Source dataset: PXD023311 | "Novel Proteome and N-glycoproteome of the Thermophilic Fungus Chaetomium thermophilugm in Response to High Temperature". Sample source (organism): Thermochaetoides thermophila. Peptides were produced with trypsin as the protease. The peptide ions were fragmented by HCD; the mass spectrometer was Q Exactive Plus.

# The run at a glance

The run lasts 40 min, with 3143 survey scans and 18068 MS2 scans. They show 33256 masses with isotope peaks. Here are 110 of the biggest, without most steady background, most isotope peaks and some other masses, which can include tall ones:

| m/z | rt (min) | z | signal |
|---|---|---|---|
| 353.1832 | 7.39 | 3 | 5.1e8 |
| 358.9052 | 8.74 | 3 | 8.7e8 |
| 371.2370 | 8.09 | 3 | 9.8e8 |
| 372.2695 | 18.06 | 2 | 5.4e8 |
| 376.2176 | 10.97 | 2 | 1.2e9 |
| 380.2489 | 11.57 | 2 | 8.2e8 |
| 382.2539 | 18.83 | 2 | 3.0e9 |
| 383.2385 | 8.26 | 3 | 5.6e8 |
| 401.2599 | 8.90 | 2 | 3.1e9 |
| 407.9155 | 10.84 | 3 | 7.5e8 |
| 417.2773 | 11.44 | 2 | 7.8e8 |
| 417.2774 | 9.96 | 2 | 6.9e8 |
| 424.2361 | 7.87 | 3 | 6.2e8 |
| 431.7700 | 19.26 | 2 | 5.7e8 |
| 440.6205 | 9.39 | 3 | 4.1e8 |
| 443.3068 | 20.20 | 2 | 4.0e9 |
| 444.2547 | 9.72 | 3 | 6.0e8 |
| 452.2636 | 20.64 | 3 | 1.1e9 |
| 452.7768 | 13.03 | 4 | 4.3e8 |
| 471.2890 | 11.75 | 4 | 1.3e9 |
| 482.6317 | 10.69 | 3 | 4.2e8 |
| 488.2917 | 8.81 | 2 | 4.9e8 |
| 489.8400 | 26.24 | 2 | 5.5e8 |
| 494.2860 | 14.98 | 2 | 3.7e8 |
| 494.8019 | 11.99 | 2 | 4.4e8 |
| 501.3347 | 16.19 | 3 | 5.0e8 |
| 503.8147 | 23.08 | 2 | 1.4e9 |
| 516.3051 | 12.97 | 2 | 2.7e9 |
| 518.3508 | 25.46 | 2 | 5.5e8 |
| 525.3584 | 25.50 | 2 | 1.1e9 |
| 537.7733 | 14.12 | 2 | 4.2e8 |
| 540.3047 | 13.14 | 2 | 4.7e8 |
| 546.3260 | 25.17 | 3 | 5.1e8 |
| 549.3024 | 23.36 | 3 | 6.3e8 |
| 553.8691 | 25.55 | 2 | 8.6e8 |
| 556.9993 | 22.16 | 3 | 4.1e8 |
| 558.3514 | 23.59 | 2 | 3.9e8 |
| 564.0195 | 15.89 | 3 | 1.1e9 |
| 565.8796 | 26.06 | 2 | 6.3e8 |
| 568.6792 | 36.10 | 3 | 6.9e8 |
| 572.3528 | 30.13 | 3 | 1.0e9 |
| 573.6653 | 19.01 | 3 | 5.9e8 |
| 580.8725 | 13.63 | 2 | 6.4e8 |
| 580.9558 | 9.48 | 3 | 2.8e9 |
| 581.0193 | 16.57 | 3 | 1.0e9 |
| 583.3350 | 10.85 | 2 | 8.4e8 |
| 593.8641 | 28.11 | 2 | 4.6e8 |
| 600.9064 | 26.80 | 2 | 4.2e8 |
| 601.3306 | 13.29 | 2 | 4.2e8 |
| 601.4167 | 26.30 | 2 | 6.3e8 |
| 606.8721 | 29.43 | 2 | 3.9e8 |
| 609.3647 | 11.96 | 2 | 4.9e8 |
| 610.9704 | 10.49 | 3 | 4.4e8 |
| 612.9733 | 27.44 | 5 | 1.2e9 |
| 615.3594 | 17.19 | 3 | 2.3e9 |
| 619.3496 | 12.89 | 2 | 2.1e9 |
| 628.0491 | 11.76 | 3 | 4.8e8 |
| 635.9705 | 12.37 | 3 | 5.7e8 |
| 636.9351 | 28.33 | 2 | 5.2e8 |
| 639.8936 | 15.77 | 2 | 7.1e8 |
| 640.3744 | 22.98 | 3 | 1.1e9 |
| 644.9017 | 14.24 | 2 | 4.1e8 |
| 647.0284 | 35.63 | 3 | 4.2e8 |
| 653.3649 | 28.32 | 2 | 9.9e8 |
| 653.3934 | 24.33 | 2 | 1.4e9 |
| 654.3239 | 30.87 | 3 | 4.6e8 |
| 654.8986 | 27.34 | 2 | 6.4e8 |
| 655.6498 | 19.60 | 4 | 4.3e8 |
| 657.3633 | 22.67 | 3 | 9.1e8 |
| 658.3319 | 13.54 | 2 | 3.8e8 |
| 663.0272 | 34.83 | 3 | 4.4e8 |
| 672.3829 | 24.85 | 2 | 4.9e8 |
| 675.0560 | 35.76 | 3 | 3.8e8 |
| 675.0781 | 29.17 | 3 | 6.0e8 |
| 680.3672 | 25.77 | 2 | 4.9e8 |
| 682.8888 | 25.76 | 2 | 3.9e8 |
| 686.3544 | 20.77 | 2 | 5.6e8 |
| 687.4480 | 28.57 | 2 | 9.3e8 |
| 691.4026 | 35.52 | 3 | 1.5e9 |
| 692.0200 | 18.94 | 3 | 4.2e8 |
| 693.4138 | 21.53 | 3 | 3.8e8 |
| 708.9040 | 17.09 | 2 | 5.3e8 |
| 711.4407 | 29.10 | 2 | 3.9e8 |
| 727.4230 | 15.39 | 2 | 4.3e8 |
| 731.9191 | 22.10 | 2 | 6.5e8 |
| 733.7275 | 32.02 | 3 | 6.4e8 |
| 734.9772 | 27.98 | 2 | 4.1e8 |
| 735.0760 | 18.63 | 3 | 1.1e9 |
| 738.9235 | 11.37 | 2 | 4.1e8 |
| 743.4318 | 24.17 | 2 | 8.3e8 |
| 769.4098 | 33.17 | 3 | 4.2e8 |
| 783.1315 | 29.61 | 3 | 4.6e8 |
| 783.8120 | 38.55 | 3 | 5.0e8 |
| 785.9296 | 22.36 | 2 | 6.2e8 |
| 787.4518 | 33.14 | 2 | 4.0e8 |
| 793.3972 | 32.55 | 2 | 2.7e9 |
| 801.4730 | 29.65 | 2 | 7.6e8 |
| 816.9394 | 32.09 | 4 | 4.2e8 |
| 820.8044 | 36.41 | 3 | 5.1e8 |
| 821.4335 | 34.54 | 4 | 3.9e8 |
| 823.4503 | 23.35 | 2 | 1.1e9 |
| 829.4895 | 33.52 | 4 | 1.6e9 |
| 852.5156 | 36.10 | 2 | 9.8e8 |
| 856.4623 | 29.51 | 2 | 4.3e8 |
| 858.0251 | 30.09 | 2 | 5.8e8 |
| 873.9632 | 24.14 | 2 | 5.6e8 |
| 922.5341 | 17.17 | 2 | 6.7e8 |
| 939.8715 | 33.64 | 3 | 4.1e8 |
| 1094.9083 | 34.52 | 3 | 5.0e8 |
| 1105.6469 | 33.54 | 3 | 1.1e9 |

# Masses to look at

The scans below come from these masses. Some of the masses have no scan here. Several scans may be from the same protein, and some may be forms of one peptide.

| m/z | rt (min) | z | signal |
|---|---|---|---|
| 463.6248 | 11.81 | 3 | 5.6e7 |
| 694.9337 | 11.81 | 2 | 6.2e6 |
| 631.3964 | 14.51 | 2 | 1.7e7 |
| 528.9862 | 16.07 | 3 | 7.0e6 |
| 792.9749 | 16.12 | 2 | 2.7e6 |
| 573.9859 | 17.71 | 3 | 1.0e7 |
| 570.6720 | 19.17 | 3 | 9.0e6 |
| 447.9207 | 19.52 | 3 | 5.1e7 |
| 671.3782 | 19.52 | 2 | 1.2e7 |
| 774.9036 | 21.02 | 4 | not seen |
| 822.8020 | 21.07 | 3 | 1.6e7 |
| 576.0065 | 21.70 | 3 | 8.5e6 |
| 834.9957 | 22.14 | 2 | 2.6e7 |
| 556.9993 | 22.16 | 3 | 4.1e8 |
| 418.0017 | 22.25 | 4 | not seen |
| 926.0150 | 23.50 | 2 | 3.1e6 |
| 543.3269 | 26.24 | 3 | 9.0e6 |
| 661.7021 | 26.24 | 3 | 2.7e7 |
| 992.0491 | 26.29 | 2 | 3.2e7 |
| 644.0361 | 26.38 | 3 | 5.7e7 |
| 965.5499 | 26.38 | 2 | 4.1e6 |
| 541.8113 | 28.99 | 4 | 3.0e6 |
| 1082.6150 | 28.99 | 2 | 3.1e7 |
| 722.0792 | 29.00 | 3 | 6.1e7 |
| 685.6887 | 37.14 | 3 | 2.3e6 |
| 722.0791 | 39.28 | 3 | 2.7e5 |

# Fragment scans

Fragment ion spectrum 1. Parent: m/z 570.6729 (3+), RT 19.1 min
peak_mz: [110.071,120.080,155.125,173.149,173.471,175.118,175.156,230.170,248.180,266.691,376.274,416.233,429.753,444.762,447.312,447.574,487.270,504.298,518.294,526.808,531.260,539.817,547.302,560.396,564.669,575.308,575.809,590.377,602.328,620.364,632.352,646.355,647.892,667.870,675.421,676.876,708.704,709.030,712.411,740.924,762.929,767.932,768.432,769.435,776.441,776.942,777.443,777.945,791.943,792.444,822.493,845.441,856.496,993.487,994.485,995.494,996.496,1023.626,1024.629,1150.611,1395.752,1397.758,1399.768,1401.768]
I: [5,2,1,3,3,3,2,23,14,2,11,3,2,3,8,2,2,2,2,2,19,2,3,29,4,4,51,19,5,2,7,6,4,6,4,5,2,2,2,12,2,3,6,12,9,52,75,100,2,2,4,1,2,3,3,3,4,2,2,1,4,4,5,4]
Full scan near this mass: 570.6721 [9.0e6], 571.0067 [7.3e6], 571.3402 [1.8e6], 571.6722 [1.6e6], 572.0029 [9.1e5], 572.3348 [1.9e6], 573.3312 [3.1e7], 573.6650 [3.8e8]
Annotated peaks:
376.27 y1 +K(tmt)
447.31 y2 +A
560.40 y3 +L
675.42 y4 +D
822.49 y5 +F
590.38 y6^2 +K(tmt)
647.89 y7^2 +D
712.41 y8^2 +E
416.23 b2 +(tmt)-GE
531.26 b3 +D
444.76 b4^2 +K(tmt)
518.29 b5^2 +F
1150.61 b6 +D
575.81 b6^2
632.35 b7^2 +L
667.87 b8^2 +A
564.67 precursor-H2O^3
602.33 internal EDK(tmt)
120.08 Imm-F
230.17 whole tag
Proposed peptide: (tmt)-GEDK(tmt)FDLAK(tmt)
Assignment confidence: very high

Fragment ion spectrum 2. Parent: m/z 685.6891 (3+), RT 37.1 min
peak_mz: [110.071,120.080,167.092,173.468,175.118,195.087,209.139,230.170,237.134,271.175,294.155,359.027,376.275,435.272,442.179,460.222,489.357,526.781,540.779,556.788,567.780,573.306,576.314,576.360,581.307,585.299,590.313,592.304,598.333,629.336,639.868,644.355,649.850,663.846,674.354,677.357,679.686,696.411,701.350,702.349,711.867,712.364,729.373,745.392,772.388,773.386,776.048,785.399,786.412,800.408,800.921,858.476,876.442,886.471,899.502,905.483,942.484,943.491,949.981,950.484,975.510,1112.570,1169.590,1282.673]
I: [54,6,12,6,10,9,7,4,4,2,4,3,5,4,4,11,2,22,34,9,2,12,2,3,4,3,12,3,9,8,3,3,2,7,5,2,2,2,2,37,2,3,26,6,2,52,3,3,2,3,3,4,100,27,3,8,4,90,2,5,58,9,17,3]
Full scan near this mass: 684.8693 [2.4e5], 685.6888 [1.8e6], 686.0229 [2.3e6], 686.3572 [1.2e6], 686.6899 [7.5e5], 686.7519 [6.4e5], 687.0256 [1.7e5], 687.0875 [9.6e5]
Annotated peaks:
175.12 y1 +R
435.27 y3 +FL
598.33 y4 +Y
729.37 y5 +M
876.44 y6 +F
975.51 y7 +V
1112.57 y8 +H
556.79 y8^2
1169.59 y9 +G
585.30 y9^2
1282.67 y10 +L
677.36 y11^2 +A
460.22 b2 +(tmt)-DD
573.31 b3 +L
702.35 b4 +E
773.39 b5 +A
886.47 b6 +L
943.49 b7 +G
540.78 b8^2 +H
590.31 b9^2 +V
663.85 b10^2 +F
271.18 y2-NH3
581.31 y4-NH3
674.35 a4
745.39 a5
858.48 a6
679.69 precursor-H2O^3
167.09 internal GH-CO
195.09 internal GH
209.14 internal HV-CO
237.13 internal HV
294.16 internal GHV
442.18 internal FMY
110.07 Imm-H
120.08 Imm-F
230.17 whole tag
Proposed peptide: (tmt)-DDLEALGHVFMYFLR
Assignment confidence: very high

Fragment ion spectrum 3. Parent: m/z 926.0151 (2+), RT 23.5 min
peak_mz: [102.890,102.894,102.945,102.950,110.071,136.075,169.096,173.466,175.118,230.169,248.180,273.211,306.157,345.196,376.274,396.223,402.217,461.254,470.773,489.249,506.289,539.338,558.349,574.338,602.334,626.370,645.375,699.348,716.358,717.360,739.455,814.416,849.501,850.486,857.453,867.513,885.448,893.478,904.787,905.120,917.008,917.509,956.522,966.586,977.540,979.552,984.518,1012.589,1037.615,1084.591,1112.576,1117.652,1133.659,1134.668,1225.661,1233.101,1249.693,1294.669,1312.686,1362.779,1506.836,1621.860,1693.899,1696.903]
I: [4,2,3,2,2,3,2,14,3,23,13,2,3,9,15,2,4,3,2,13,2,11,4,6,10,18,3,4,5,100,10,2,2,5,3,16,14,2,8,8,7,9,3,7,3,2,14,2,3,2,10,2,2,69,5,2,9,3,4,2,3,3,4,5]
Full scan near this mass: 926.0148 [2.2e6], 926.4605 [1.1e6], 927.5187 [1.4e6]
Annotated peaks:
376.27 y1 +K(tmt)
539.34 y2 +Y
626.37 y3 +S
739.46 y4 +L
867.51 y5 +Q
966.59 y6 +V
1037.62 y7 +A
1134.67 y8 +P
1249.69 y9 +D
1362.78 y10 +I
1506.84 y12 +GS
345.20 b1 +(tmt)-D
402.22 b2 +G
489.25 b3 +S
602.33 b4 +I
717.36 b5 +D
814.42 b6 +P
885.45 b7 +A
984.52 b8 +V
1112.58 b9 +Q
1225.66 b10 +L
1312.69 b11 +S
849.50 y5-H2O
850.49 y5-NH3
1117.65 y8-NH3
699.35 b5-H2O
1294.67 b11-H2O
461.25 a3
574.34 a4
857.45 a7
956.52 a8
917.01 precursor-H2O^2
917.51 precursor-NH3^2
169.10 internal PA
396.22 internal PAVQ
136.08 Imm-Y
230.17 whole tag
Proposed peptide: (tmt)-DGSIDPAVQLSYK(tmt)
Assignment confidence: very high

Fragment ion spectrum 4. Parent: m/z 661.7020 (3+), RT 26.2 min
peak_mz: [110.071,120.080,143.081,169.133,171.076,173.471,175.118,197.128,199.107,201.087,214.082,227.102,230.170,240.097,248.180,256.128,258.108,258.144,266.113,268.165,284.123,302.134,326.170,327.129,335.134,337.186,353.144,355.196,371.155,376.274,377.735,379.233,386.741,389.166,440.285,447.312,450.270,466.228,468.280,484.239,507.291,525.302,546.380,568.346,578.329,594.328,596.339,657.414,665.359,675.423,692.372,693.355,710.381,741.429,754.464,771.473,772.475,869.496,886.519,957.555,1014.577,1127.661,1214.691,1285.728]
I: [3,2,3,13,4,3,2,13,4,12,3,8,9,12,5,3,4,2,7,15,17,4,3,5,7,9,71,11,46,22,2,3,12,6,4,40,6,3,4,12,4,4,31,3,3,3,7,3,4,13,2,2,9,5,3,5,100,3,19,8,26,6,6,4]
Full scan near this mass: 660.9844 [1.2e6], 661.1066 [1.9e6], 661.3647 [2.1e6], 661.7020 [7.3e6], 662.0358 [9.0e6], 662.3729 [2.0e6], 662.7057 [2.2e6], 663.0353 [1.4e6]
Annotated peaks:
376.27 y1 +K(tmt)
447.31 y2 +A
546.38 y3 +V
675.42 y4 +E
772.48 y5 +P
386.74 y5^2
886.52 y6 +N
957.56 y7 +A
1014.58 y8 +G
1127.66 y9 +L
1214.69 y10 +S
1285.73 y11 +A
741.43 y13^2 +PV
201.09 b2 +(ac)-AS
302.13 b3 +T
389.17 b4 +S
657.41 y4-H2O
754.46 y5-H2O
377.74 y5-H2O^2
869.50 y6-NH3
284.12 b3-H2O
371.16 b4-H2O
484.24 b5-H2O
169.13 internal PV-CO
197.13 internal PV
199.11 internal PE-CO
227.10 internal PE
258.14 internal VAS
268.17 internal PVA
326.17 internal PEV
355.20 internal PVAS
468.28 internal PVASL
525.30 internal PVASLG
230.17 whole tag
Proposed peptide: (ac)-ASTSIPVASLGANPEVAK(tmt)
Assignment confidence: very high

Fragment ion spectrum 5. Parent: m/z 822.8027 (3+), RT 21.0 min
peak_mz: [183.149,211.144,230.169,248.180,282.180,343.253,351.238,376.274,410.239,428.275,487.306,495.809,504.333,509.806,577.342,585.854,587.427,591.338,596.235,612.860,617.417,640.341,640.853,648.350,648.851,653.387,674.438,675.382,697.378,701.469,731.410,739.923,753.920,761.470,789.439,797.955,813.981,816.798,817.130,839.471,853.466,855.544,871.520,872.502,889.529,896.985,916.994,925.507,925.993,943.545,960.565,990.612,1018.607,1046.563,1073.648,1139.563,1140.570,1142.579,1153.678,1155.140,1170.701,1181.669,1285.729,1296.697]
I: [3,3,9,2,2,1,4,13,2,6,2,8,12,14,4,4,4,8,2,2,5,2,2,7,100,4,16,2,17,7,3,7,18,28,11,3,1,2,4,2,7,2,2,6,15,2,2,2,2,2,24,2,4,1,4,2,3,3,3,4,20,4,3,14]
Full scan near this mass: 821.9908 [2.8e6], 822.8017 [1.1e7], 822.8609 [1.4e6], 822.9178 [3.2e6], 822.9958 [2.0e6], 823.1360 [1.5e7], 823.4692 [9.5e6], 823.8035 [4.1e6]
Annotated peaks:
376.27 y1 +K(tmt)
504.33 y2 +Q
617.42 y3 +L
674.44 y4 +G
761.47 y5 +S
889.53 y6 +Q
960.57 y7 +A
1073.65 y8 +I
1170.70 y9 +P
585.85 y9^2
1285.73 y10 +D
587.43 b1 +(tmt)-K(tmt)
701.47 b2 +N
351.24 b2^2
855.54 b4 +PG
428.28 b4^2
1018.61 b5 +Y
509.81 b5^2
1181.67 b6 +Y
591.34 b6^2
1296.70 b7 +D
648.85 b7^2
697.38 b8^2 +P
753.92 b9^2 +I
789.44 b10^2 +A
853.47 b11^2 +Q
896.99 b12^2 +S
487.31 y2-NH3
871.52 y6-H2O
872.50 y6-NH3
943.55 y7-NH3
1153.68 y9-NH3
577.34 y9-NH3^2
640.34 b7-NH3^2
990.61 a5
816.80 precursor-H2O^3
817.13 precursor-NH3^3
183.15 internal PI-CO
211.14 internal PI
282.18 internal PIA
410.24 internal PIAQ
596.24 internal PGYYD
230.17 whole tag
Proposed peptide: (tmt)-K(tmt)NPGYYDPIAQSGLQK(tmt)
Assignment confidence: very high

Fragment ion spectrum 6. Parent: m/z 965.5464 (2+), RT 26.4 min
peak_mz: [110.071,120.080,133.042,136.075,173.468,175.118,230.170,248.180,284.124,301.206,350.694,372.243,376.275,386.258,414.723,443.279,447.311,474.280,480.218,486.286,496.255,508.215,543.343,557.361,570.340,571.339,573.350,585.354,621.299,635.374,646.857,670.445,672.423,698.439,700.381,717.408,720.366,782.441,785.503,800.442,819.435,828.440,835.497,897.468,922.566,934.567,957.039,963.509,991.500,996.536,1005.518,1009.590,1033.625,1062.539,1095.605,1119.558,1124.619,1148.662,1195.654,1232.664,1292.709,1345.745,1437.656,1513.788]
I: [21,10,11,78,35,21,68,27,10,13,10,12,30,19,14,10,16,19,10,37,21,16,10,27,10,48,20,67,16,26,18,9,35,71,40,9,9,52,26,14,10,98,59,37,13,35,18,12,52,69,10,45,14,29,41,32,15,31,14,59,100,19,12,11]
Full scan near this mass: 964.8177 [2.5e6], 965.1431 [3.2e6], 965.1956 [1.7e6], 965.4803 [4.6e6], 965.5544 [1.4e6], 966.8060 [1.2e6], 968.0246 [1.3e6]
Annotated peaks:
376.28 y1 +K(tmt)
447.31 y2 +A
635.37 y4 +GM
782.44 y5 +F
897.47 y6 +D
996.54 y7 +V
1095.61 y8 +V
1232.66 y9 +H
1345.75 y10 +I
301.21 b1 +(tmt)-A
372.24 b2 +A
486.29 b3 +N
585.35 b4 +V
698.44 b5 +I
835.50 b6 +H
934.57 b7 +V
1033.63 b8 +V
1148.66 b9 +D
557.36 a4
670.45 a5
957.04 precursor-NH3^2
110.07 Imm-H
120.08 Imm-F
230.17 whole tag
Proposed peptide: (tmt)-AANVIHVVDFGMAK(tmt)
Assignment confidence: very high

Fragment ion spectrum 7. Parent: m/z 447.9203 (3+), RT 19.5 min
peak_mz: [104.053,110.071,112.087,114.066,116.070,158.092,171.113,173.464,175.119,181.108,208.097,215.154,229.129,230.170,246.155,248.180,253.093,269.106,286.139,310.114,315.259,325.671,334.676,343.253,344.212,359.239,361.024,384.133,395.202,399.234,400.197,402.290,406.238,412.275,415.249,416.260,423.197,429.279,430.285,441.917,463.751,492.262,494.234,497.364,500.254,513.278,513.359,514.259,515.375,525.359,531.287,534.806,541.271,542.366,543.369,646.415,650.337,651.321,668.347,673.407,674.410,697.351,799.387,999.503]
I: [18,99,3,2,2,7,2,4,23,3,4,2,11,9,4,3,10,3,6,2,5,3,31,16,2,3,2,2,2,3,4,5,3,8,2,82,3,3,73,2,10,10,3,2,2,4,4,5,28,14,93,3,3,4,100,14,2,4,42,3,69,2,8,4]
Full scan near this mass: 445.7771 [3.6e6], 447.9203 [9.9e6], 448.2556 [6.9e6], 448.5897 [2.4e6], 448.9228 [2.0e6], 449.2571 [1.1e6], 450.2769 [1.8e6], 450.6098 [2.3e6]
Annotated peaks:
175.12 y1 +R
246.16 y2 +A
359.24 y3 +L
416.26 y4 +G
531.29 y5 +D
668.35 y6 +H
334.68 y6^2
799.39 y7 +M
400.20 y7^2
999.50 y9 +SL
500.25 y9^2
343.25 b1 +(tmt)-L
430.29 b2 +S
543.37 b3 +L
674.41 b4 +M
406.24 b5^2 +H
463.75 b6^2 +D
492.26 b7^2 +G
158.09 y1-NH3
229.13 y2-NH3
399.23 y4-NH3
513.28 y5-H2O
514.26 y5-NH3
650.34 y6-H2O
651.32 y6-NH3
325.67 y6-H2O^2
412.28 b2-H2O
525.36 b3-H2O
315.26 a1
402.29 a2
515.38 a3
646.42 a4
441.92 precursor-H2O^3
171.11 internal GL
253.09 internal HD
269.11 internal MH
286.14 internal DGL
310.11 internal HDG
384.13 internal MHD
423.20 internal HDGL
104.05 Imm-M
110.07 Imm-H
112.09 Imm-R-NH3
230.17 whole tag
Proposed peptide: (tmt)-LSLMHDGLAR
Assignment confidence: very high

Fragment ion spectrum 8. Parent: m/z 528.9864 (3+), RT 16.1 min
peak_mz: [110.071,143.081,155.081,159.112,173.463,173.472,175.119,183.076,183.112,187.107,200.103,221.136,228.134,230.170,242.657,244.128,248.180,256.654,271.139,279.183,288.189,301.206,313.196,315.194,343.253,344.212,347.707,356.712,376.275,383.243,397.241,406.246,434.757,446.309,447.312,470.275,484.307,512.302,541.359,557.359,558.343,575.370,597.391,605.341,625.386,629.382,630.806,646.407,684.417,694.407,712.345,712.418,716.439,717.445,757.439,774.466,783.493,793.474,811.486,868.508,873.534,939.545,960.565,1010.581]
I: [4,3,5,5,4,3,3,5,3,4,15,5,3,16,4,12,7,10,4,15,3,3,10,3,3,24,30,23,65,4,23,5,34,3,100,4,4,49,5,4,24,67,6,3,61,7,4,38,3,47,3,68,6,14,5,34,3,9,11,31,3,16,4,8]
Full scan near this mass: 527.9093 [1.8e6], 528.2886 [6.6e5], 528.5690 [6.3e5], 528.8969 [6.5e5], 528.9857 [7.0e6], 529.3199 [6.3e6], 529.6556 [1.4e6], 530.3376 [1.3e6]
Annotated peaks:
376.28 y1 +K(tmt)
447.31 y2 +A
575.37 y3 +Q
288.19 y3^2
646.41 y4 +A
717.45 y5 +A
774.47 y6 +G
873.53 y7 +V
960.57 y8 +S
344.21 b1 +(tmt)-N
512.30 b3 +PA
625.39 b4 +I
712.42 b5 +S
811.49 b6 +V
868.51 b7 +G
939.55 b8 +A
1010.58 b9 +A
557.36 y3-H2O
558.34 y3-NH3
629.38 y4-NH3
315.19 y4-NH3^2
757.44 y6-NH3
694.41 b5-H2O
793.47 b6-H2O
484.31 a3
597.39 a4
783.49 a6
143.08 internal AA
159.11 internal SV-CO
187.11 internal SV
200.10 internal AQ
228.13 internal VGA
244.13 internal SVG
271.14 internal AAQ
230.17 whole tag
Proposed peptide: (tmt)-NPAISVGAAQAK(tmt)
Assignment confidence: very high

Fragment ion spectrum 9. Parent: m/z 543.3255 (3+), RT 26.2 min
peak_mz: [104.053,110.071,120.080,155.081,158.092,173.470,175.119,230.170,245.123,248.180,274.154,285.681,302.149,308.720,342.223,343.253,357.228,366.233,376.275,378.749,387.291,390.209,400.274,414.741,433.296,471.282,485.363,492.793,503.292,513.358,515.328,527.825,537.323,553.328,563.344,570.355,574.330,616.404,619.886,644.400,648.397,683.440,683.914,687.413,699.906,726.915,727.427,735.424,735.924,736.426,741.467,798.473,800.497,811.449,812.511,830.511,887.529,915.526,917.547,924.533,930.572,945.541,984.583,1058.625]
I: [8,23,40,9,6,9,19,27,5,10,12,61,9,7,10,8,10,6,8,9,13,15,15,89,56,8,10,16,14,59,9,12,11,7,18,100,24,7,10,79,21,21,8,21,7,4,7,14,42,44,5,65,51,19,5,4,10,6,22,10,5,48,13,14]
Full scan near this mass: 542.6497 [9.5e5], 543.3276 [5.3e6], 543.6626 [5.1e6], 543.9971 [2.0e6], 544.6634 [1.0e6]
Annotated peaks:
175.12 y1 +R
390.21 y4 +GAS
503.29 y5 +L
574.33 y6 +A
687.41 y7 +L
800.50 y8 +I
915.53 y9 +D
357.23 b4^2
414.74 b5^2 +D
471.28 b6^2 +I
527.83 b7^2 +L
563.34 b8^2 +A
619.89 b9^2 +L
648.40 b10^2 +G
683.91 b11^2 +A
727.43 b12^2 +S
158.09 y1-NH3
245.12 y2-NH3
811.45 b5-NH3
924.53 b6-NH3
537.32 precursor-H2O^3
230.17 whole tag
Proposed peptide: (tmt)-VLRDDILALGASR
Assignment confidence: very high

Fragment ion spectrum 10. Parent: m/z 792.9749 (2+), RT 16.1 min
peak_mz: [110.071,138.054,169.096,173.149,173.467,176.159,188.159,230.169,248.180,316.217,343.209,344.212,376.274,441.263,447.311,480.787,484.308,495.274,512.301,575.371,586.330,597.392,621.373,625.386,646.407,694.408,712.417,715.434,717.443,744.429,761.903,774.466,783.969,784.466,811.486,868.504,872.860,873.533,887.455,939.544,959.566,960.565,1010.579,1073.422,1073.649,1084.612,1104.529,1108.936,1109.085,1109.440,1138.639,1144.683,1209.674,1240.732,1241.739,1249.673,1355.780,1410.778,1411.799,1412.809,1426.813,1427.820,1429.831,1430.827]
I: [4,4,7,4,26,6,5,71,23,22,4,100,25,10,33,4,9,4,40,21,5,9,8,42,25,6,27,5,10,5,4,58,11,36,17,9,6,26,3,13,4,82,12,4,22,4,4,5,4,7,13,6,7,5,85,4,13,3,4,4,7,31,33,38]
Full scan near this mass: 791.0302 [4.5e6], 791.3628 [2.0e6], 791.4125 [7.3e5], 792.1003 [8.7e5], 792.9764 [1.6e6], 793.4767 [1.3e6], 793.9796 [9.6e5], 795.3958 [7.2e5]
Same neutral mass as scan 8, at another charge and at about the same time. Shared peaks include that scan's y1, y2, y3, y4, y5, y6, y7 and y8.
Annotated peaks:
376.27 y1 +K(tmt)
447.31 y2 +A
575.37 y3 +Q
646.41 y4 +A
717.44 y5 +A
774.47 y6 +G
873.53 y7 +V
960.57 y8 +S
480.79 y8^2
1073.65 y9 +I
1144.68 y10 +A
1241.74 y11 +P
621.37 y11^2
344.21 b1 +(tmt)-N
441.26 b2 +P
512.30 b3 +A
625.39 b4 +I
712.42 b5 +S
811.49 b6 +V
868.50 b7 +G
939.54 b8 +A
1010.58 b9 +A
1138.64 b10 +Q
1209.67 b11 +A
495.27 b3-NH3
694.41 b5-H2O
316.22 a1
484.31 a3
597.39 a4
783.97 precursor-H2O^2
784.47 precursor-NH3^2
169.10 internal PA
230.17 whole tag
Proposed peptide: (tmt)-NPAISVGAAQAK(tmt)
Assignment confidence: very high

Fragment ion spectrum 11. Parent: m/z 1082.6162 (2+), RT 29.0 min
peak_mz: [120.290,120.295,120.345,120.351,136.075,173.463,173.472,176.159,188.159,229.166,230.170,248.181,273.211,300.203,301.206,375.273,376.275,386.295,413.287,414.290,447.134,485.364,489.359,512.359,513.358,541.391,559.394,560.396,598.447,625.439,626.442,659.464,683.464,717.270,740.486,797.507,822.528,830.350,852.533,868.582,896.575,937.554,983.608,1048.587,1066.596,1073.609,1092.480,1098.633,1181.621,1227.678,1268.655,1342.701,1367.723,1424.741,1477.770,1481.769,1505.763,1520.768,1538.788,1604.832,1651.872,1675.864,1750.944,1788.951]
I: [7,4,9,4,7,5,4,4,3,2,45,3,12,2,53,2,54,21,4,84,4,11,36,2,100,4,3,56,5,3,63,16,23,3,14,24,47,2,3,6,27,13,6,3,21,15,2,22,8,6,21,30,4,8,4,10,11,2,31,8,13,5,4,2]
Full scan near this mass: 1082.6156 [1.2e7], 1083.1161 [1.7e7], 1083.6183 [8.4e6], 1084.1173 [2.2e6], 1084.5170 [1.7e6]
Annotated peaks:
376.28 y1 +K(tmt)
489.36 y2 +L
560.40 y3 +A
659.46 y4 +V
822.53 y5 +Y
937.55 y6 +D
1066.60 y7 +E
1181.62 y8 +D
1268.66 y9 +S
1367.72 y10 +V
1424.74 y11 +G
1481.77 y12 +G
1538.79 y13 +G
1651.87 y14 +L
1750.94 y15 +V
301.21 b1 +(tmt)-A
414.29 b2 +I
513.36 b3 +V
626.44 b4 +L
683.46 b5 +G
740.49 b6 +G
797.51 b7 +G
896.58 b8 +V
983.61 b9 +S
1098.63 b10 +D
1227.68 b11 +E
1342.70 b12 +D
1505.76 b13 +Y
1604.83 b14 +V
1675.86 b15 +A
1788.95 b16 +L
1048.59 y7-H2O
1520.77 y13-H2O
273.21 a1
386.30 a2
485.36 a3
598.45 a4
868.58 a8
1477.77 a13
1073.61 precursor-H2O^2
447.13 internal SDED
136.08 Imm-Y
230.17 whole tag
Proposed peptide: (tmt)-AIVLGGGVSDEDYVALK(tmt)
Assignment confidence: very high

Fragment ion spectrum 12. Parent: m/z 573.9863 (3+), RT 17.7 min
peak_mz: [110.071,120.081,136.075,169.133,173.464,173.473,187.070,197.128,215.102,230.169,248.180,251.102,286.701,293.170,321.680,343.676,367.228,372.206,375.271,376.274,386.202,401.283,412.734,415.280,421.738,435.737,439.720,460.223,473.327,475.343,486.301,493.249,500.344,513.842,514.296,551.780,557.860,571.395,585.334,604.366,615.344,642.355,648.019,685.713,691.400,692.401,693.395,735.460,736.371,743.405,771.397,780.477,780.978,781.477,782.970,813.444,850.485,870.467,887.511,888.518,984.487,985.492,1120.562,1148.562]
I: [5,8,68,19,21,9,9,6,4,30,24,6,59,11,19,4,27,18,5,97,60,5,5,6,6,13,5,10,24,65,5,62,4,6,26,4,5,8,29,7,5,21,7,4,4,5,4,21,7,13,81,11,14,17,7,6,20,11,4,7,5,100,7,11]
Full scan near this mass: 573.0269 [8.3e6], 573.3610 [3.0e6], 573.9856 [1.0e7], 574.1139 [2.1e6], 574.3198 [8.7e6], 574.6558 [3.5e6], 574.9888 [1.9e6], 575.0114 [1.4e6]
Annotated peaks:
376.27 y1 +K(tmt)
475.34 y2 +V
286.70 y3^2 +P
735.46 y4 +Y
850.49 y5 +D
367.23 b1 +(tmt)-H
514.30 b2 +F
585.33 b3 +A
293.17 b3^2
642.36 b4 +G
321.68 b4^2
771.40 b5 +E
386.20 b5^2
870.47 b6 +V
435.74 b6^2
985.49 b7 +D
493.25 b7^2
1148.56 b8 +Y
486.30 a2
743.41 a5
1120.56 a8
169.13 internal PV-CO
187.07 internal GE
197.13 internal PV
215.10 internal VD
110.07 Imm-H
120.08 Imm-F
136.08 Imm-Y
230.17 whole tag
Proposed peptide: (tmt)-HFAGEVDYPVK(tmt)
Assignment confidence: very high

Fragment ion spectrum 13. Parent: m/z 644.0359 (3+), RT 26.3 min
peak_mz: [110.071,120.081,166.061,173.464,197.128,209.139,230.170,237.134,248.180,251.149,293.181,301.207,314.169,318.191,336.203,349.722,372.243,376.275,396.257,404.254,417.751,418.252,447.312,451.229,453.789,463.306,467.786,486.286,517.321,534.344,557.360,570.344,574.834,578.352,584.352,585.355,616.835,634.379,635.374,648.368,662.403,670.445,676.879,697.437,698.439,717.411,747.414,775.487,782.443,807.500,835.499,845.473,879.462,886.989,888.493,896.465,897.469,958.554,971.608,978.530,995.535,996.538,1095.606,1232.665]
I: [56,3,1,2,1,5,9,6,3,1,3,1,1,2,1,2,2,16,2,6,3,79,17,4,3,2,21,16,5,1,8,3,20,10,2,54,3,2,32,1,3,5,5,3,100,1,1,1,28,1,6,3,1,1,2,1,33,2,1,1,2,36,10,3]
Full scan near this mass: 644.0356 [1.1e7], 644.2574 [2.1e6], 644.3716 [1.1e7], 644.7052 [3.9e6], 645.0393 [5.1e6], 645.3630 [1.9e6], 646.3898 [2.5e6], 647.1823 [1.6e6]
Same neutral mass as scan 6, in a different charge state and at about the same time. Recurring here: that scan's y1, y2, y4, y5, y6, y7, y8 and y9.
Annotated peaks:
376.28 y1 +K(tmt)
447.31 y2 +A
578.35 y3 +M
635.37 y4 +G
318.19 y4^2
782.44 y5 +F
897.47 y6 +D
996.54 y7 +V
1095.61 y8 +V
1232.67 y9 +H
616.84 y9^2
301.21 b1 +(tmt)-A
372.24 b2 +A
486.29 b3 +N
585.36 b4 +V
698.44 b5 +I
835.50 b6 +H
418.25 b6^2
467.79 b7^2 +V
517.32 b8^2 +V
574.83 b9^2 +D
648.37 b10^2 +F
676.88 b11^2 +G
879.46 y6-H2O
978.53 y7-H2O
557.36 a4
670.45 a5
807.50 a6
209.14 internal HV-CO
237.13 internal HV
251.15 internal IH
314.17 internal VVD
336.20 internal HVV
451.23 internal HVVD
110.07 Imm-H
120.08 Imm-F
230.17 whole tag
Proposed peptide: (tmt)-AANVIHVVDFGMAK(tmt)
Assignment confidence: very high

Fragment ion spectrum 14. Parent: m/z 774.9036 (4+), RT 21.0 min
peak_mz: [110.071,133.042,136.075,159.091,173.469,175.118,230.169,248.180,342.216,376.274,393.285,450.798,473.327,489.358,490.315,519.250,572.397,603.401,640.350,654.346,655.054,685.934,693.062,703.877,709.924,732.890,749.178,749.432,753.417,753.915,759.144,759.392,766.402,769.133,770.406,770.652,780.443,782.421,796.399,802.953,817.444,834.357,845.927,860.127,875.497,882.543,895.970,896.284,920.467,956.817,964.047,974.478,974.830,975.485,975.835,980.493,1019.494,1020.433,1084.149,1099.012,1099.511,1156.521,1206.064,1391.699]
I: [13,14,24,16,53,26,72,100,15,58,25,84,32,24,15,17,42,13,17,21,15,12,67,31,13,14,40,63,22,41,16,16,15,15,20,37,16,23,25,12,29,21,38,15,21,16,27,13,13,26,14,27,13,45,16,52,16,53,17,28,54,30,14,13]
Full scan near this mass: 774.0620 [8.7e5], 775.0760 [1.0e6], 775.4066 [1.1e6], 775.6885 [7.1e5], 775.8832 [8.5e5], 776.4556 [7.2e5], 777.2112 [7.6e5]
Annotated peaks:
175.12 y1 +R
519.25 y4 +SQE
834.36 y7 +GEE
1020.43 y8 +W
796.40 y11^2 +VK(tmt)D
845.93 y12^2 +V
975.49 y14^2 +C(cam)V
1099.01 y16^2 +C(cam)S
1156.52 y17^2 +N(deam)
1206.06 y18^2 +V
393.29 b3^2 +(tmt)-K(tmt)VV
450.80 b4^2 +N(deam)
654.35 b7^2 +C(cam)SC(cam)
703.88 b8^2 +V
753.42 b9^2 +V
802.95 b10^2 +V
693.06 b12^3 +K(tmt)D
860.13 b16^3
974.83 b19^3 +SQE
770.41 precursor-H2O^4
770.65 precursor-NH3^4
133.04 Imm-C(cam)
159.09 Imm-W
230.17 whole tag
1099.51 y16^2 isotope
Proposed peptide: (tmt)-K(tmt)VVN(deam)C(cam)SC(cam)VVVK(tmt)DWGEESQER
Assignment confidence: very high

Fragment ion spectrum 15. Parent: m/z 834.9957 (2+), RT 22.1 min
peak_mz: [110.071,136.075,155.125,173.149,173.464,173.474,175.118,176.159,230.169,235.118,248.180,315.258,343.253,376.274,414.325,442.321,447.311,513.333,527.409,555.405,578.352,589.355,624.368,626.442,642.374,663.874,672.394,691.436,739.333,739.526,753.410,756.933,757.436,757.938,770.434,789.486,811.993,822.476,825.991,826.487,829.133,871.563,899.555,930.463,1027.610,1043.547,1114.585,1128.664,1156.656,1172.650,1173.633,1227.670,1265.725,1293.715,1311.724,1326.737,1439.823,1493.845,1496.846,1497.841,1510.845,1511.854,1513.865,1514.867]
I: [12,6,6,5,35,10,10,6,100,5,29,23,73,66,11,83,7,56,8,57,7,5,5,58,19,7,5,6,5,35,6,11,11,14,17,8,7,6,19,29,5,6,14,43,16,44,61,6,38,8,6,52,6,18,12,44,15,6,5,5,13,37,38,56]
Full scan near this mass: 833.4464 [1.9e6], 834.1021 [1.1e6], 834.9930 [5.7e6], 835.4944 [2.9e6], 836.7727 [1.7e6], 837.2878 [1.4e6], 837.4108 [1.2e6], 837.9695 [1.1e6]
Annotated peaks:
376.27 y1 +K(tmt)
513.33 y2 +H
642.37 y3 +E
770.43 y4 +Q
930.46 y5 +C(cam)
1043.55 y6 +L
1114.59 y7 +A
1227.67 y8 +I
1326.74 y9 +V
663.87 y9^2
343.25 b1 +(tmt)-L
442.32 b2 +V
555.41 b3 +I
626.44 b4 +A
739.53 b5 +L
899.56 b6 +C(cam)
1027.61 b7 +Q
1156.66 b8 +E
1293.72 b9 +H
624.37 y3-H2O
753.41 y4-NH3
315.26 a1
414.33 a2
527.41 a3
871.56 a6
1128.66 a8
1265.73 a9
825.99 precursor-H2O^2
826.49 precursor-NH3^2
110.07 Imm-H
230.17 whole tag
Proposed peptide: (tmt)-LVIALC(cam)QEHK(tmt)
Assignment confidence: very high

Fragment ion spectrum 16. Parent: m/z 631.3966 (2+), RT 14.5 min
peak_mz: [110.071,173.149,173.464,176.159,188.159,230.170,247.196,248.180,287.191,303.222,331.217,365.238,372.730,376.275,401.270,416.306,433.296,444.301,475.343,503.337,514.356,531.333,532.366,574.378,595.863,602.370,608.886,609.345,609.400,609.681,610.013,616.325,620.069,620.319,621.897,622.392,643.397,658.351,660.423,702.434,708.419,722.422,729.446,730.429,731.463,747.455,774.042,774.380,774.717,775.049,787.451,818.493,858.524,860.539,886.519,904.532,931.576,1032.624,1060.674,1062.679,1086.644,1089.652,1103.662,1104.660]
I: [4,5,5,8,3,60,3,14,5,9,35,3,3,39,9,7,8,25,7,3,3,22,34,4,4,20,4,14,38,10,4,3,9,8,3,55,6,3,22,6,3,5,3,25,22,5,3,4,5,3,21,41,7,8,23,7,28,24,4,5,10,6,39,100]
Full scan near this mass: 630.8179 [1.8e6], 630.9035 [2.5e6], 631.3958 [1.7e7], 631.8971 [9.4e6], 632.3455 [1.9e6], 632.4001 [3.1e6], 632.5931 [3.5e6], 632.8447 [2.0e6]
Annotated peaks:
376.28 y1 +K(tmt)
475.34 y2 +V
532.37 y3 +G
660.42 y4 +Q
731.46 y5 +A
818.49 y6 +S
931.58 y7 +L
331.22 b1 +(tmt)-T
444.30 b2 +L
531.33 b3 +S
602.37 b4 +A
730.43 b5 +Q
787.45 b6 +G
886.52 b7 +V
514.36 y3-H2O
643.40 y4-NH3
303.22 a1
416.31 a2
503.34 a3
574.38 a4
702.43 a5
858.52 a7
622.39 precursor-H2O^2
230.17 whole tag
Proposed peptide: (tmt)-TLSAQGVK(tmt)
Assignment confidence: very high

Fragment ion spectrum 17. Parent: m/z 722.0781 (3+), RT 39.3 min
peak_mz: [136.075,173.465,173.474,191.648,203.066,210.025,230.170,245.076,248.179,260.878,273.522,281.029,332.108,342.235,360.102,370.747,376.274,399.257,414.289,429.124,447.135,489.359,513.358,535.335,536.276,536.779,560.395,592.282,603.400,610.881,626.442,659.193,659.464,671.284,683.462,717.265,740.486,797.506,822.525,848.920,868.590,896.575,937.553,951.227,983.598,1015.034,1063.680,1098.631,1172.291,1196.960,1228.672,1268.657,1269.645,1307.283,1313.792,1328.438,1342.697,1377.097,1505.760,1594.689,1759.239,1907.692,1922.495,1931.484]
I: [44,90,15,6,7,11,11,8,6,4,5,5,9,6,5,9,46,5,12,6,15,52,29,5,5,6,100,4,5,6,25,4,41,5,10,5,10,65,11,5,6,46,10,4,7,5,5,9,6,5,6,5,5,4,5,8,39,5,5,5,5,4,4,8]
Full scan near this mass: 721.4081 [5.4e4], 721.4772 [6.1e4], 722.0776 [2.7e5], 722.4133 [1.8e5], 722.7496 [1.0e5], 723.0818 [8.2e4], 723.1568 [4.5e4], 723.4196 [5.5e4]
The same neutral mass as scan 11, in a different charge state, but 10 min later. The peaks in common include scan 11's b13, y1, y2, y3, y4, y5, y6 and y9.
Annotated peaks:
376.27 y1 +K(tmt)
489.36 y2 +L
560.40 y3 +A
659.46 y4 +V
822.53 y5 +Y
937.55 y6 +D
1268.66 y9 +SDE
414.29 b2 +(tmt)-AI
513.36 b3 +V
626.44 b4 +L
683.46 b5 +G
740.49 b6 +G
797.51 b7 +G
896.58 b8 +V
983.60 b9 +S
1098.63 b10 +D
1342.70 b12 +ED
1505.76 b13 +Y
203.07 internal SD
245.08 internal DE
332.11 internal SDE
360.10 internal DED
447.14 internal SDED
136.08 Imm-Y
230.17 whole tag
Proposed peptide: (tmt)-AIVLGGGVSDEDYVALK(tmt)
Assignment confidence: very high

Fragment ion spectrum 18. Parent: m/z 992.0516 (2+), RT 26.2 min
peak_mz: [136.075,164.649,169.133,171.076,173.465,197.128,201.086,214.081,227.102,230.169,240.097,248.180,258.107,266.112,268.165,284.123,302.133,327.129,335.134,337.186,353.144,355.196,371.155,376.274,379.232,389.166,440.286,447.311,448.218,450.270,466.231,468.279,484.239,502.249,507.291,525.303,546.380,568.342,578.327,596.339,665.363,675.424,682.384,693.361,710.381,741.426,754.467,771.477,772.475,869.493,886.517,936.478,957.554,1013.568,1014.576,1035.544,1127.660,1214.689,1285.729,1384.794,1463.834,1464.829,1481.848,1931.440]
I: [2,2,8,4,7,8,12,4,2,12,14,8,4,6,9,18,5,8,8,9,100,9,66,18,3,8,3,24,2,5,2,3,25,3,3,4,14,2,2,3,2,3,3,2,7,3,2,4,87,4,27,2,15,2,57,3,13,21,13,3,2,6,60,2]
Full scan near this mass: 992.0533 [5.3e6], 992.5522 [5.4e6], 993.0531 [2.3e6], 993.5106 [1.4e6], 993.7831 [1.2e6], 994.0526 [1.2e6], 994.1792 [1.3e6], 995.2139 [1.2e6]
Same neutral mass as scan 4, at another charge and at about the same time. The peaks in common include that scan's y5, y6, y7, y8, y9, y10, y11 and y13^2.
Annotated peaks:
376.27 y1 +K(tmt)
447.31 y2 +A
546.38 y3 +V
675.42 y4 +E
772.48 y5 +P
886.52 y6 +N
957.55 y7 +A
1014.58 y8 +G
1127.66 y9 +L
1214.69 y10 +S
1285.73 y11 +A
1384.79 y12 +V
1481.85 y13 +P
741.43 y13^2
201.09 b2 +(ac)-AS
302.13 b3 +T
389.17 b4 +S
502.25 b5 +I
754.47 y5-H2O
869.49 y6-NH3
1463.83 y13-H2O
1464.83 y13-NH3
284.12 b3-H2O
371.16 b4-H2O
484.24 b5-H2O
169.13 internal PV-CO
197.13 internal PV
227.10 internal PE
268.17 internal PVA
355.20 internal PVAS
468.28 internal PVASL
525.30 internal PVASLG
230.17 whole tag
Proposed peptide: (ac)-ASTSIPVASLGANPEVAK(tmt)
Assignment confidence: very high

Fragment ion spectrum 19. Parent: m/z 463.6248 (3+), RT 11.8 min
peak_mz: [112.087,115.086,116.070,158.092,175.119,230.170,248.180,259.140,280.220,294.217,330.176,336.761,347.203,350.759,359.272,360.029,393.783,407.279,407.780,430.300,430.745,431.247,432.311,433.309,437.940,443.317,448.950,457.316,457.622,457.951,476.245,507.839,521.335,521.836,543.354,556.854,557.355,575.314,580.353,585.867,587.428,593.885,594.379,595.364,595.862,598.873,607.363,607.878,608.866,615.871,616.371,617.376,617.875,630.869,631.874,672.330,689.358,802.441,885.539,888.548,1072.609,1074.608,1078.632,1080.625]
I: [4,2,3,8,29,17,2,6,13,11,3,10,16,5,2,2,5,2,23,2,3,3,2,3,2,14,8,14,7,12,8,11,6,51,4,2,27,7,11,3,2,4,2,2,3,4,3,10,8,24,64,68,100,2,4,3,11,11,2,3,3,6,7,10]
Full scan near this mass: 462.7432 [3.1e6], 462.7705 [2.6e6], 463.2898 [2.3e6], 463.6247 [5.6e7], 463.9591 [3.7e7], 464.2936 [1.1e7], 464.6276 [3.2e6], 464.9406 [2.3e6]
Annotated peaks:
175.12 y1 +R
347.20 y3 +AT
476.25 y4 +E
575.31 y5 +V
689.36 y6 +N
802.44 y7 +I
587.43 b1 +(tmt)-K(tmt)
294.22 b1^2
350.76 b2^2 +I
407.78 b3^2 +N
457.32 b4^2 +V
521.84 b5^2 +E
557.36 b6^2 +A
607.88 b7^2 +T
158.09 y1-NH3
259.14 y2-NH3
330.18 y3-NH3
672.33 y6-NH3
598.87 b7-H2O^2
457.62 precursor-H2O^3
457.95 precursor-NH3^3
112.09 Imm-R-NH3
230.17 whole tag
Proposed peptide: (tmt)-K(tmt)INVEATR
Assignment confidence: very high

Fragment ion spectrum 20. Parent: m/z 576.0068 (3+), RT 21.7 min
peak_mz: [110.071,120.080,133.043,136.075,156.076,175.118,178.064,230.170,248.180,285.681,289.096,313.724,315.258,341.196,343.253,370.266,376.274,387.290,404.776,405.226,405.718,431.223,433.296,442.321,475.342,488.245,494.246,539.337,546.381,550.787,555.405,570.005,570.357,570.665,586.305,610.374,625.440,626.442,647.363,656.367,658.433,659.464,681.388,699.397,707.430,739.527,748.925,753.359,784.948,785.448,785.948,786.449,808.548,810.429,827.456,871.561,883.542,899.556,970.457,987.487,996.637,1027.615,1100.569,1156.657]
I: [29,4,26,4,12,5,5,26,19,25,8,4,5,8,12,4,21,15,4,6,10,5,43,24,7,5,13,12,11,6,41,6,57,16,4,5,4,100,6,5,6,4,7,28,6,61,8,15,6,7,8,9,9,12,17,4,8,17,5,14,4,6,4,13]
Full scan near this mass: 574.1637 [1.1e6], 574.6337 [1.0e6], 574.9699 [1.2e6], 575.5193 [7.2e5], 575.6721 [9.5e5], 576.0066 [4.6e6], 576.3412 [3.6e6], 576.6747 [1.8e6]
Against scan 15, the neutral mass is about 57.02 Da heavier. The peaks in common include that scan's b2, b3, b4, b5, b6, b7, b8 and y1. Moved by the same mass: scan 15's y2 to 570.36, y3 to 699.40, y4 to 827.46, y5 to 987.49, y6 to 1100.57.
Annotated peaks:
376.27 y1 +K(tmt)
570.36 y2 +H(cam)
285.68 y2^2
699.40 y3 +E
827.46 y4 +Q
987.49 y5 +C(cam)
494.25 y5^2
1100.57 y6 +L
550.79 y6^2
586.31 y7^2 +A
343.25 b1 +(tmt)-L
442.32 b2 +V
555.41 b3 +I
626.44 b4 +A
739.53 b5 +L
899.56 b6 +C(cam)
1027.62 b7 +Q
1156.66 b8 +E
681.39 y3-H2O
341.20 y3-H2O^2
810.43 y4-NH3
405.23 y4-H2O^2
405.72 y4-NH3^2
970.46 y5-NH3
315.26 a1
871.56 a6
570.01 precursor-H2O^3
289.10 internal C(cam)Q
110.07 Imm-H
133.04 Imm-C(cam)
230.17 whole tag
Proposed peptide: (tmt)-LVIALC(cam)QEH(cam)K(tmt)
Assignment confidence: high

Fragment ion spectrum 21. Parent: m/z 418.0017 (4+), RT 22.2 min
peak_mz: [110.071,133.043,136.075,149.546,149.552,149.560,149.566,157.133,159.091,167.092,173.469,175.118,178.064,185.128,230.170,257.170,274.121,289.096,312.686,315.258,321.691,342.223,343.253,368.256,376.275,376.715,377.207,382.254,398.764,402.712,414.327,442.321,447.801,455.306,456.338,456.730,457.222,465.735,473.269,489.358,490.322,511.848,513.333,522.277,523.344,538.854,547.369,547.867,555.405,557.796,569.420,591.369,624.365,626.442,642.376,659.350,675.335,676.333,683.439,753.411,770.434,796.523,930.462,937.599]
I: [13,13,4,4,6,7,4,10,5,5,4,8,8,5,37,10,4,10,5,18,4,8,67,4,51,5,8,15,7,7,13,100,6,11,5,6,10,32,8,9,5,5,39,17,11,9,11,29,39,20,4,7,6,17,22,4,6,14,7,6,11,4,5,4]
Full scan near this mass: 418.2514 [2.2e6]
Same neutral mass as scan 15, at another charge and at about the same time. Shared peaks include scan 15's b2, b3, b4, y1, y2, y3, y4 and y5.
Annotated peaks:
376.28 y1 +K(tmt)
513.33 y2 +H
257.17 y2^2
642.38 y3 +E
321.69 y3^2
770.43 y4 +Q
930.46 y5 +C(cam)
465.74 y5^2
522.28 y6^2 +L
557.80 y7^2 +A
343.25 b1 +(tmt)-L
442.32 b2 +V
555.41 b3 +I
626.44 b4 +A
624.37 y3-H2O
312.69 y3-H2O^2
753.41 y4-NH3
376.72 y4-H2O^2
377.21 y4-NH3^2
456.73 y5-H2O^2
457.22 y5-NH3^2
315.26 a1
414.33 a2
157.13 internal IA-CO
185.13 internal IA
274.12 internal LC(cam)
289.10 internal C(cam)Q
110.07 Imm-H
133.04 Imm-C(cam)
230.17 whole tag
Proposed peptide: (tmt)-LVIALC(cam)QEHK(tmt)
Assignment confidence: very high

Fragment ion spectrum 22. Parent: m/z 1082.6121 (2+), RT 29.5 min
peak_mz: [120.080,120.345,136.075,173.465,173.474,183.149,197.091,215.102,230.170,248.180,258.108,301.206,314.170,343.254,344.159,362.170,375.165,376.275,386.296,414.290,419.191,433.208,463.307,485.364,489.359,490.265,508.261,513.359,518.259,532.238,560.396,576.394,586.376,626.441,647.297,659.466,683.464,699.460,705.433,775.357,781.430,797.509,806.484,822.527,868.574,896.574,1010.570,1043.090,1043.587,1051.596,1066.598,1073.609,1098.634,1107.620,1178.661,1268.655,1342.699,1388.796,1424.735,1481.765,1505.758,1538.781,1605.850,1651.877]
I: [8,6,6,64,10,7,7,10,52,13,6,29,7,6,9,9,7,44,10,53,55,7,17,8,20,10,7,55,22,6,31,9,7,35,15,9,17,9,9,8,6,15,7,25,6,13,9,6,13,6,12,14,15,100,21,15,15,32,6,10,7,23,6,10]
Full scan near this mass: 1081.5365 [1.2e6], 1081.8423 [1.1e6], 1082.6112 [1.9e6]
Same neutral mass as scan 17, in a different charge state, but 10 min earlier. Shared peaks include scan 17's b12, b13, y1, y2, y3, y4, y5 and y9.
Annotated peaks:
376.28 y1 +K(tmt)
489.36 y2 +L
560.40 y3 +A
659.47 y4 +V
822.53 y5 +Y
1066.60 y7 +ED
1268.66 y9 +SD
1424.74 y11 +GV
1481.77 y12 +G
1538.78 y13 +G
1651.88 y14 +L
301.21 b1 +(tmt)-A
414.29 b2 +I
513.36 b3 +V
626.44 b4 +L
683.46 b5 +G
797.51 b7 +GG
896.57 b8 +V
1098.63 b10 +SD
1342.70 b12 +ED
1505.76 b13 +Y
386.30 a2
485.36 a3
868.57 a8
1073.61 precursor-H2O^2
136.08 Imm-Y
230.17 whole tag
Proposed peptide: (tmt)-AIVLGGGVSDEDYVALK(tmt)
Assignment confidence: very high

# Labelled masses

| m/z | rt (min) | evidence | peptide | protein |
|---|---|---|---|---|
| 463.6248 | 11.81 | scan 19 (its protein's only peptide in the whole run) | (tmt)-K(tmt)INVEATR | Dtdp-4-dehydrorhamnose reductase-like protein (G0S7S0) (rests on one peptide) |
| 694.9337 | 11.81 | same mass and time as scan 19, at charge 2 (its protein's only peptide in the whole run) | (tmt)-K(tmt)INVEATR | Dtdp-4-dehydrorhamnose reductase-like protein (G0S7S0) (rests on one peptide) |
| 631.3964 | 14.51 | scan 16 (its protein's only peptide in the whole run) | (tmt)-TLSAQGVK(tmt) | Thymidylate synthase (G0S337) (rests on one peptide) |
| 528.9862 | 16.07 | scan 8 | (tmt)-NPAISVGAAQAK(tmt) | chitin synthase (G0S3N9) |
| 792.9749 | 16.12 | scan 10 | (tmt)-NPAISVGAAQAK(tmt) | chitin synthase (G0S3N9) |
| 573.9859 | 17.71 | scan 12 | (tmt)-HFAGEVDYPVK(tmt) | chitin synthase (G0S3N9) |
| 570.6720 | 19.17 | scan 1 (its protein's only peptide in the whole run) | (tmt)-GEDK(tmt)FDLAK(tmt) | ATP-dependent DNA helicase II subunit 1 (G0S575) (rests on one peptide) |
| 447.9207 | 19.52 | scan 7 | (tmt)-LSLMHDGLAR | 40S ribosomal protein S12 (G0SHH9) |
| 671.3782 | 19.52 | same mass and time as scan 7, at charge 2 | (tmt)-LSLMHDGLAR | 40S ribosomal protein S12 (G0SHH9) |
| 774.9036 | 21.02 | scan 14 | (tmt)-K(tmt)VVN(deam)C(cam)SC(cam)VVVK(tmt)DWGEESQER | 40S ribosomal protein S12 (G0SHH9) |
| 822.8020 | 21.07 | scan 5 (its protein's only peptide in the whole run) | (tmt)-K(tmt)NPGYYDPIAQSGLQK(tmt) | Ribosomal protein (G0S6G0) (rests on one peptide) |
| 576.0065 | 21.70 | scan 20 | (tmt)-LVIALC(cam)QEH(cam)K(tmt) | 40S ribosomal protein S12 (G0SHH9) |
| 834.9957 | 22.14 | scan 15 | (tmt)-LVIALC(cam)QEHK(tmt) | 40S ribosomal protein S12 (G0SHH9) |
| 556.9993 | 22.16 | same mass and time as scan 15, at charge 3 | (tmt)-LVIALC(cam)QEHK(tmt) | 40S ribosomal protein S12 (G0SHH9) |
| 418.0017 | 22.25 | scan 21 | (tmt)-LVIALC(cam)QEHK(tmt) | 40S ribosomal protein S12 (G0SHH9) |
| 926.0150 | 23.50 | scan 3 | (tmt)-DGSIDPAVQLSYK(tmt) | chitin synthase (G0S3N9) |
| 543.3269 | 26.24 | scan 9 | (tmt)-VLRDDILALGASR | Uncharacterized protein (G0RXT1) |
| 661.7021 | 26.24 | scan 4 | (ac)-ASTSIPVASLGANPEVAK(tmt) | Uncharacterized protein (G0RXT1) |
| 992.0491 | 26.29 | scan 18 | (ac)-ASTSIPVASLGANPEVAK(tmt) | Uncharacterized protein (G0RXT1) |
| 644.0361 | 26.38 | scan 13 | (tmt)-AANVIHVVDFGMAK(tmt) | non-specific serine/threonine protein kinase (G0S9A6) |
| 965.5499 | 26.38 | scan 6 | (tmt)-AANVIHVVDFGMAK(tmt) | non-specific serine/threonine protein kinase (G0S9A6) |
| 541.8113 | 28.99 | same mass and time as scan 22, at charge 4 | (tmt)-AIVLGGGVSDEDYVALK(tmt) | Uncharacterized protein (G0RXT1) |
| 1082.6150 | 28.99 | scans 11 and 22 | (tmt)-AIVLGGGVSDEDYVALK(tmt) | Uncharacterized protein (G0RXT1) |
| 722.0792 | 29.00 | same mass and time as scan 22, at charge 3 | (tmt)-AIVLGGGVSDEDYVALK(tmt) | Uncharacterized protein (G0RXT1) |
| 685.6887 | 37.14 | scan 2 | (tmt)-DDLEALGHVFMYFLR | non-specific serine/threonine protein kinase (G0S9A6) |
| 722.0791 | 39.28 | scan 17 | (tmt)-AIVLGGGVSDEDYVALK(tmt) | Uncharacterized protein (G0RXT1) |

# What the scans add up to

- Scans 2, 6 and 13: 2 peptides of non-specific serine/threonine protein kinase (CTHT_0045140, G0S9A6, Chaetomium thermophilum). These scans cover residues 133-146 and 186-200 of its 444 residues.
- Scans 3, 8, 10 and 12: 3 peptides of chitin synthase (CTHT_0030070, G0S3N9, Chaetomium thermophilum). These scans cover residues 496-507, 526-536 and 1014-1026 of its 1874 residues.
- Scans 4, 9, 11, 17, 18 and 22: 3 peptides of Uncharacterized protein (CTHT_0000280, G0RXT1, Chaetomium thermophilum). These scans cover residues 2-19, 77-93 and 116-128 of its 147 residues.
- Scans 7, 14, 15, 20 and 21: 3 peptides of 40S ribosomal protein S12 (CTHT_0070080, G0SHH9, Chaetomium thermophilum). These scans cover residues 36-45, 76-85 and 114-133 of its 144 residues.